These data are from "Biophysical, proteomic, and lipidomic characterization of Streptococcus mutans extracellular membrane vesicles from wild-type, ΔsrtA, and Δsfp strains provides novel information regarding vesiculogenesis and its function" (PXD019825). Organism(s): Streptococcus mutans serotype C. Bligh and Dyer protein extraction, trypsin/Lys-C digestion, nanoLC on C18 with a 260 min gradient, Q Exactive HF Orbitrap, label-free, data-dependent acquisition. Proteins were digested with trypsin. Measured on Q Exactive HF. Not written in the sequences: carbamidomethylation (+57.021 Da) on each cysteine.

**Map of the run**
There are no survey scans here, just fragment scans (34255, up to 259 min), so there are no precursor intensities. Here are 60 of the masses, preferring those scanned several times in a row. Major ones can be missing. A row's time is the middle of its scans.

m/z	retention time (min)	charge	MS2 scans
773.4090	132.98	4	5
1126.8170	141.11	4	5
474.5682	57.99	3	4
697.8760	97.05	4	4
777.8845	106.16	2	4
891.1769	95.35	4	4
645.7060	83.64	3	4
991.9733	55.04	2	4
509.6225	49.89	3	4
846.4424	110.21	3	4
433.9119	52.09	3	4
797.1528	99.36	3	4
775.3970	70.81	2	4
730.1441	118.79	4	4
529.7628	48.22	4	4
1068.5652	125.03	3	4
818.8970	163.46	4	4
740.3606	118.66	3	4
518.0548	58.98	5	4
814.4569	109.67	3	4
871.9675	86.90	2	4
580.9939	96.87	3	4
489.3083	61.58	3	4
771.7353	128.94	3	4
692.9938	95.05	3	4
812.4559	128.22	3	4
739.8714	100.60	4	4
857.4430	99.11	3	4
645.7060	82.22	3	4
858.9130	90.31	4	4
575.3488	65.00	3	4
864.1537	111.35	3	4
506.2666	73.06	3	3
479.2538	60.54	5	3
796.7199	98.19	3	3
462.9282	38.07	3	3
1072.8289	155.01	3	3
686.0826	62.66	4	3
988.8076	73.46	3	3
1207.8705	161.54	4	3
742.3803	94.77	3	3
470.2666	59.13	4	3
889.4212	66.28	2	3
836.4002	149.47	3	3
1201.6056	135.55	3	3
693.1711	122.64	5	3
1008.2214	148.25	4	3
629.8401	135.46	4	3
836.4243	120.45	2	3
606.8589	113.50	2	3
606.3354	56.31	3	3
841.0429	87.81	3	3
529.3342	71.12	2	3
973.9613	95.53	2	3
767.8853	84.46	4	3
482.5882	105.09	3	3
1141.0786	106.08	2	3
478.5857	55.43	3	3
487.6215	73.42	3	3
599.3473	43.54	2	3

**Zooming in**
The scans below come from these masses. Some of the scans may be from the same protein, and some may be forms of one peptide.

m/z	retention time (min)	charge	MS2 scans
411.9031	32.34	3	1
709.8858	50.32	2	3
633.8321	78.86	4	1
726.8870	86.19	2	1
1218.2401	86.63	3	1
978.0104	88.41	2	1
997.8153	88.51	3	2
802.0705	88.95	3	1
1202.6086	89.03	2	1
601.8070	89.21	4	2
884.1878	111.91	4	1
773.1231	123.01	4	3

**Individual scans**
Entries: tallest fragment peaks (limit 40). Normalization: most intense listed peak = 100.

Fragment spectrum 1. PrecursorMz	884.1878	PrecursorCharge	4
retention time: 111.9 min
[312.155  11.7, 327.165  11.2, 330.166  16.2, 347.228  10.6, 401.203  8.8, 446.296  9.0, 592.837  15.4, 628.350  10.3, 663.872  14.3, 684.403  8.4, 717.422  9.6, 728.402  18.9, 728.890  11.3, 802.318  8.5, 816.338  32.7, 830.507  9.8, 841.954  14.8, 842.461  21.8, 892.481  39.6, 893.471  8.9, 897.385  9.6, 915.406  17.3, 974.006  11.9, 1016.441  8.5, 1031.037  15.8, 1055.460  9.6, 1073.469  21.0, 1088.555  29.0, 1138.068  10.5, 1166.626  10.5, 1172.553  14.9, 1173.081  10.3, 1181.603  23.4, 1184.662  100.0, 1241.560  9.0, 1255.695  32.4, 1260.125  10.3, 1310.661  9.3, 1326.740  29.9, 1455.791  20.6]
Marked peaks:
347.228 → y3 +LSK
446.296 → y4 +V
717.422 → y6 +RD
830.507 → y7 +I
1184.662 → y10 +PQE
592.837 → y10 2+
1255.695 → y11 +A
628.350 → y11 2+
1326.740 → y12 +A
663.872 → y12 2+
1455.791 → y13 +E
728.402 → y13 2+
841.954 → y15 2+ +NL
892.481 → y16 2+ +T
974.006 → y17 2+ +Y
1031.037 → y18 2+ +N
1088.555 → y19 2+ +D
1138.068 → y20 2+ +V
1181.603 → y21 2+ +S
330.166 → b3 +ITD
401.203 → b4 +A
1173.081 → y21-NH3 2+
312.155 → b3-H2O
897.385 → b9-NH3
1055.460 → b11-NH3
1241.560 → b13-NH3
842.461 → y15 2+ isotope
Interpretation: ITDANGNEVTGVSVDNYTNLEAAPQEIRDVLSK picked at isotope +1 - high
Source protein: Major cell-surface adhesin PAc (pac, P11657) (or a close relative)

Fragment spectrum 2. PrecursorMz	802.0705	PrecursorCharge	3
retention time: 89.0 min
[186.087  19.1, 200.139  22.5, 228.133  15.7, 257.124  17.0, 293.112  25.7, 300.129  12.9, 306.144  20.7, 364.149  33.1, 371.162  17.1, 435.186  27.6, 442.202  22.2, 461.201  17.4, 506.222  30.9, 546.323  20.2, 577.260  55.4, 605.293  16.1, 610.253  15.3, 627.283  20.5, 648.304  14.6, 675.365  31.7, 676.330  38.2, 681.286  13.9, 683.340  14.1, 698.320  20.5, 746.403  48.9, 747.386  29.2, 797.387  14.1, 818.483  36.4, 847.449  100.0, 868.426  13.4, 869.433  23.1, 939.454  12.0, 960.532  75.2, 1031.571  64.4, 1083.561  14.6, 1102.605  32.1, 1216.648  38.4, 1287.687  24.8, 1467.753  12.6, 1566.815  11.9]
Marked peaks:
546.323 → y5
675.365 → y6 +E
746.403 → y7 +A
847.449 → y8 +T
960.532 → y9 +L
1031.571 → y10 +A
1102.605 → y11 +A
1216.648 → y12 +N
1287.687 → y13 +A
306.144 → b3 +AAY
435.186 → b4 +E
506.222 → b5 +A
577.260 → b6 +A
676.330 → b7 +V
186.087 → internal-AN
257.124 → internal-AAN
293.112 → internal-YE
300.129 → internal-ANN
364.149 → internal-AYE
Interpretation: AAYEAAVAANNAANAALTAENTAIK - high
Source protein: Major cell-surface adhesin PAc (pac, P11657) (or a close relative)

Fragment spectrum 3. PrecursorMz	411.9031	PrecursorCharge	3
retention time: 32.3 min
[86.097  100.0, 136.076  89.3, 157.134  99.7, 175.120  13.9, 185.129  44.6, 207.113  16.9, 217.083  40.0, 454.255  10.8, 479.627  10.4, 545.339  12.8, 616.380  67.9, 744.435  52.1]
Marked peaks:
175.120 → y1 +R
545.339 → y4 +ELK
616.380 → y5 +A
744.435 → y6 +Q
454.255 → y7 2+ +Y
185.129 → b2 +AL
157.134 → a2
86.097 → immonium L/I
136.076 → immonium Y
Interpretation: ALAAYQAELKR - very high
Source protein: Major cell-surface adhesin PAc (pac, P11657) (or a close relative)

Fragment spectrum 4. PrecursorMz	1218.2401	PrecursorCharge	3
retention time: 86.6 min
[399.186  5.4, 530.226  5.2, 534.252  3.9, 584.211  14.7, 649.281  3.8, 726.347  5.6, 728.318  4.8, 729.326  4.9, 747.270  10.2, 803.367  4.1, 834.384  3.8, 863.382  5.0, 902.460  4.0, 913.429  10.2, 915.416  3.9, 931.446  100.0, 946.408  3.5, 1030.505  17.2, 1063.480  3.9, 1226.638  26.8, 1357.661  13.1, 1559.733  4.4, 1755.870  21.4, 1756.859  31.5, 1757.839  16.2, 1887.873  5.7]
Marked peaks:
534.252 → y5
649.281 → y6 +D
834.384 → y8 +GK
931.446 → y9 +P
1030.505 → y10 +V
1226.638 → y12 +PV
1357.661 → y13 +M
1559.733 → y15 +SD
1755.870 → y17 +PV
913.429 → y9-H2O
399.186 → internal-PVSD
530.226 → internal-PVSDM
1756.859 → y17 isotope
Interpretation: M(ox)SGPNNHETVGATSATNVLPVSDMPVVPGKDNTDGK - high
Source protein: a variant or close relative of Major cell-surface adhesin PAc (pac, P11657)

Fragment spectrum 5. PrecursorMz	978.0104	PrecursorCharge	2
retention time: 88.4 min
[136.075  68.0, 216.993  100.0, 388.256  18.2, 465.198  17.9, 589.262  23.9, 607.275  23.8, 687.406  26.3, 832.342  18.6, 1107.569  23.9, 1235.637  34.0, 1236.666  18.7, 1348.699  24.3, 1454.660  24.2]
Marked peaks:
388.256 → y4
687.406 → y7 +ADL
1107.569 → y10 +QYE
465.198 → b4
607.275 → b6 +AA
589.262 → b6-H2O
136.075 → immonium Y
Interpretation: ATYEAALKQYEADLAAVK - high
Source protein: Major cell-surface adhesin PAc (pac, P11657) (or a close relative)

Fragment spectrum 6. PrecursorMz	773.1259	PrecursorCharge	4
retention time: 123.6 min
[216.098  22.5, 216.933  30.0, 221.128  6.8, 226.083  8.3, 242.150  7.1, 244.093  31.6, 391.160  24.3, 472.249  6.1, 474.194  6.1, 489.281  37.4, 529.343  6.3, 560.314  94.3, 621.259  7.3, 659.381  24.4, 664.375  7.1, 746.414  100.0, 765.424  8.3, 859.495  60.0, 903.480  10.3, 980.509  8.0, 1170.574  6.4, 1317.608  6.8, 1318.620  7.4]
Marked peaks:
489.281 → y4
560.314 → y5 +A
659.381 → y6 +V
746.414 → y7 +S
859.495 → y8 +L
244.093 → b2 +NE
391.160 → b3 +F
472.249 → y4-NH3
226.083 → b2-H2O
474.194 → b4-H2O
621.259 → b5-H2O
216.098 → a2
Interpretation: NEFTFYDEDGKPINFDNALLSVASLNR - high
Source protein: a variant or close relative of Major cell-surface adhesin PAc (pac, P11657)

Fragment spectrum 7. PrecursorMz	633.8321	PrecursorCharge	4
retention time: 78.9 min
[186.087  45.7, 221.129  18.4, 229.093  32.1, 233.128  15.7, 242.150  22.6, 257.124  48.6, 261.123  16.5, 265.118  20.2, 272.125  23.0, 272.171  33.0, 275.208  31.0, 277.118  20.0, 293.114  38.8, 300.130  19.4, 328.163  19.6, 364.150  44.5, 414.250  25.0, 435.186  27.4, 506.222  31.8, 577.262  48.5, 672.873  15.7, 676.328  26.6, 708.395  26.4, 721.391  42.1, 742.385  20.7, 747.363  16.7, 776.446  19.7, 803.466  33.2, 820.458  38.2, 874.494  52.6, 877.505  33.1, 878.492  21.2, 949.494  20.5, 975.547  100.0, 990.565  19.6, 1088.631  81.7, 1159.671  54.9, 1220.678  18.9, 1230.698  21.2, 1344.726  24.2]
Relative to scan 2, the neutral mass is about 128.11 Da heavier. Shared peaks include scan 2's b4, b5, b6 and b7. Moved by the same mass: scan 2's y6 to 803.466 (y7 here), y7 to 874.494 (y8 here), y8 to 975.547 (y9 here), y9 to 1088.631 (y10 here), y10 to 1159.671 (y11 here).
Marked peaks:
275.208 → y2 +KK
803.466 → y7
874.494 → y8 +A
975.547 → y9 +T
1088.631 → y10 +L
1159.671 → y11 +A
1230.698 → y12 +A
1344.726 → y13 +N
672.873 → y13 2+
708.395 → y14 2+ +A
435.186 → b4
506.222 → b5 +A
577.262 → b6 +A
676.328 → b7 +V
747.363 → b8 +A
186.087 → internal-AN
229.093 → internal-NN
242.150 → internal-AAV
257.124 → internal-AAN
265.118 → internal-YE-CO
272.125 → internal-EAA
293.114 → internal-YE
300.130 → internal-ANN
328.163 → internal-AANA
364.150 → internal-AYE
Interpretation: AAYEAAVAANNAANAALTAENTAIKK - very high
Source protein: Major cell-surface adhesin PAc (pac, P11657) (or a close relative)

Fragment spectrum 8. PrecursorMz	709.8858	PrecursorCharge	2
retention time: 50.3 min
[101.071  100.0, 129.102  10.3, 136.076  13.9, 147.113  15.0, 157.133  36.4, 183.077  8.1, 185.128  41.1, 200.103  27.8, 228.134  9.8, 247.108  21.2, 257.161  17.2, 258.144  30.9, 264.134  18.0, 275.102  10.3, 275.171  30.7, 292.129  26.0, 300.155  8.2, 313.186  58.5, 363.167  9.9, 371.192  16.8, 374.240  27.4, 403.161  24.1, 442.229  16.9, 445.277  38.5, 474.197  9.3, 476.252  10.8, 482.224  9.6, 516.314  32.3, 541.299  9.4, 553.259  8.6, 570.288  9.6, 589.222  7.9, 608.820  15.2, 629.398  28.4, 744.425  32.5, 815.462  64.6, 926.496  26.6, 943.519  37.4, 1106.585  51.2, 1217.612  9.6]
Marked peaks:
147.113 → y1 +K
275.171 → y2 +Q
374.240 → y3 +V
445.277 → y4 +A
516.314 → y5 +A
629.398 → y6 +L
744.425 → y7 +D
815.462 → y8 +A
943.519 → y9 +Q
1106.585 → y10 +Y
185.128 → b2 +LA
313.186 → b3 +Q
476.252 → b4 +Y
129.102 → y1-H2O
257.161 → y2-H2O
258.144 → y2-NH3
926.496 → y9-NH3
1217.612 → y11-NH3
608.820 → y11-H2O 2+
157.133 → a2
200.103 → internal-AQ
228.134 → internal-VQ
264.134 → internal-QY-CO
292.129 → internal-QY
300.155 → internal-ADL
363.167 → internal-AQY
371.192 → internal-ADLA
101.071 → immonium Q
136.076 → immonium Y
Interpretation: LAQYQADLAAVQK - very high
Source protein: Major cell-surface adhesin PAc (pac, P11657) (or a close relative)

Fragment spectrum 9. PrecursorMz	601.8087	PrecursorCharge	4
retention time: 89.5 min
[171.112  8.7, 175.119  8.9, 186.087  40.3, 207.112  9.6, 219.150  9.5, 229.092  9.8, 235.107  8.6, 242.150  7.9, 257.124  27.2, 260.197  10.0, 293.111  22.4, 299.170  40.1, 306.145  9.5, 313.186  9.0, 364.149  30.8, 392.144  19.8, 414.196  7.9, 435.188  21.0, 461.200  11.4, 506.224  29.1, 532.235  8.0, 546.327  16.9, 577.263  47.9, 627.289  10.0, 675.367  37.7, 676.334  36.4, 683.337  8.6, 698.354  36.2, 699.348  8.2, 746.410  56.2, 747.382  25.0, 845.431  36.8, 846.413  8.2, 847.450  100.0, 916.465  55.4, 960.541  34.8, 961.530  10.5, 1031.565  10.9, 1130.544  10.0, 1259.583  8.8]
The same neutral mass as scan 2, at another charge. The peaks in common include that scan's b6, b7, y5, y6, y7, y8, y9 and y10.
Marked peaks:
260.197 → y2 +IK
546.327 → y5 +NTA
675.367 → y6 +E
746.410 → y7 +A
847.450 → y8 +T
960.541 → y9 +L
1031.565 → y10 +A
306.145 → b3 +AAY
435.188 → b4 +E
506.224 → b5 +A
577.263 → b6 +A
676.334 → b7 +V
171.112 → internal-AV
186.087 → internal-AN
207.112 → internal-AY-CO
229.092 → internal-NN
235.107 → internal-AY
242.150 → internal-AAV
257.124 → internal-AAN
293.111 → internal-YE
313.186 → internal-AAVA
364.149 → internal-AYE
Interpretation: AAYEAAVAANNAANAALTAENTAIK - very high
Source protein: Major cell-surface adhesin PAc (pac, P11657) (or a close relative)

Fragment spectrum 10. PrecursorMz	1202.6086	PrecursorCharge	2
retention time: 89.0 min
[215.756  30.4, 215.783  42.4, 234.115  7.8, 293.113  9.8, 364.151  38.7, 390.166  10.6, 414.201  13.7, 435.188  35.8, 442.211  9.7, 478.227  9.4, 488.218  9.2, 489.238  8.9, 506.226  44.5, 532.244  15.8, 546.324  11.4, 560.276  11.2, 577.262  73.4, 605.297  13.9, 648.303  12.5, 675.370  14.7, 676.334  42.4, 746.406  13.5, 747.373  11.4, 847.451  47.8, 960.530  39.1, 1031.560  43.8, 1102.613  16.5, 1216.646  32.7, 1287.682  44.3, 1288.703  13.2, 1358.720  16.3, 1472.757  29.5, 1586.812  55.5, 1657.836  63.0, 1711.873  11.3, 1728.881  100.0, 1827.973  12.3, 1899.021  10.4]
Same neutral mass as scan 9, in a different charge state and at about the same time. Shared peaks include that scan's b6, b7, y5, y6, y7, y8, y9 and y10.
Marked peaks:
546.324 → y5
675.370 → y6 +E
746.406 → y7 +A
847.451 → y8 +T
960.530 → y9 +L
1031.560 → y10 +A
1102.613 → y11 +A
1216.646 → y12 +N
1287.682 → y13 +A
1358.720 → y14 +A
1472.757 → y15 +N
1586.812 → y16 +N
1657.836 → y17 +A
1728.881 → y18 +A
1827.973 → y19 +V
1899.021 → y20 +A
435.188 → b4
506.226 → b5 +A
577.262 → b6 +A
676.334 → b7 +V
747.373 → b8 +A
488.218 → b5-H2O
1711.873 → b19-H2O
478.227 → a5
293.113 → internal-YE
364.151 → internal-AYE
Interpretation: AAYEAAVAANNAANAALTAENTAIK - very high
Source protein: Major cell-surface adhesin PAc (pac, P11657) (or a close relative)

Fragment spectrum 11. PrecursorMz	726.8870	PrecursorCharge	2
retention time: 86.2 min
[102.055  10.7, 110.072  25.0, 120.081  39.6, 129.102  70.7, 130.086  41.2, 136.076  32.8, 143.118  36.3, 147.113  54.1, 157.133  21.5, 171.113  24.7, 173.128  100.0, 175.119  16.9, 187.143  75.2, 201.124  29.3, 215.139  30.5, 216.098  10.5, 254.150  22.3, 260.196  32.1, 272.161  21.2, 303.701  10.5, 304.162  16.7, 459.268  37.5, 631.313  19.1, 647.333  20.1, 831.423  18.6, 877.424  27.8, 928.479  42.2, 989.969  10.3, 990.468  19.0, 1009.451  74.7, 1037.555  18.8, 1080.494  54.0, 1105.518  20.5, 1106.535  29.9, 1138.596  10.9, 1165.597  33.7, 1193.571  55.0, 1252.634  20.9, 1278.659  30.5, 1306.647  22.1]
Marked peaks:
147.113 → y1 +K
260.196 → y2 +I
1009.451 → b10
1080.494 → b11 +A
1193.571 → b12 +I
1306.647 → b13 +I
129.102 → y1-H2O
130.086 → y1-NH3
1278.659 → a13
102.055 → immonium E
110.072 → immonium H
Interpretation: SDVAAHEAEVAIIK - high
Source protein: a variant or close relative of Major cell-surface adhesin PAc (pac, P11657)

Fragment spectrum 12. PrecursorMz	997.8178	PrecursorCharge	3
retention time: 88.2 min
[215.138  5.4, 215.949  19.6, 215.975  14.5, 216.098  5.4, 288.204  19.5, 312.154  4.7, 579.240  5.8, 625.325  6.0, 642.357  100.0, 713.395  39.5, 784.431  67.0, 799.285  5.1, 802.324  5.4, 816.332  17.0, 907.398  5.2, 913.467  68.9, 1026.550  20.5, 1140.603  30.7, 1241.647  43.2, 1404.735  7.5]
Marked peaks:
288.204 → y2 +IR
642.357 → y5 +PQE
713.395 → y6 +A
784.431 → y7 +A
913.467 → y8 +E
1026.550 → y9 +L
1140.603 → y10 +N
1241.647 → y11 +T
215.138 → b2 +IT
625.325 → y5-NH3
312.154 → b3-H2O
216.098 → internal-TN
Interpretation: ITDANGNEVTGVSVDNYTNLEAAPQEIR picked at isotope +1 - high
Source protein: Major cell-surface adhesin PAc (pac, P11657) (or a close relative)

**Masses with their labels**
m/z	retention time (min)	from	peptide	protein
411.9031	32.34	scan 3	ALAAYQAELKR	pac (or a close relative)
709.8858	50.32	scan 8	LAQYQADLAAVQK	pac (or a close relative)
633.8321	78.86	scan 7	AAYEAAVAANNAANAALTAENTAIKK	pac (or a close relative)
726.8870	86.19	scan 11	SDVAAHEAEVAIIK	a variant or close relative of pac
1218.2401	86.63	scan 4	M(ox)SGPNNHETVGATSATNVLPVSDMPVVPGKDNTDGK	a variant or close relative of pac
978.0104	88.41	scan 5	ATYEAALKQYEADLAAVK	pac (or a close relative)
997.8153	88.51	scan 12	ITDANGNEVTGVSVDNYTNLEAAPQEIR picked at isotope +1	pac (or a close relative)
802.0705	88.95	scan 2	AAYEAAVAANNAANAALTAENTAIK	pac (or a close relative)
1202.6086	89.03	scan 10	AAYEAAVAANNAANAALTAENTAIK	pac (or a close relative)
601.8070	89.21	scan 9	AAYEAAVAANNAANAALTAENTAIK	pac (or a close relative)
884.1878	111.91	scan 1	ITDANGNEVTGVSVDNYTNLEAAPQEIRDVLSK picked at isotope +1	pac (or a close relative)
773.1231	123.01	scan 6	NEFTFYDEDGKPINFDNALLSVASLNR	a variant or close relative of pac

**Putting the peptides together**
- Scans 1, 2, 3, 4, 5, 6, 7, 8, 9, 10, 11 and 12: 10 peptides of Major cell-surface adhesin PAc (pac, P11657) or of its close relatives.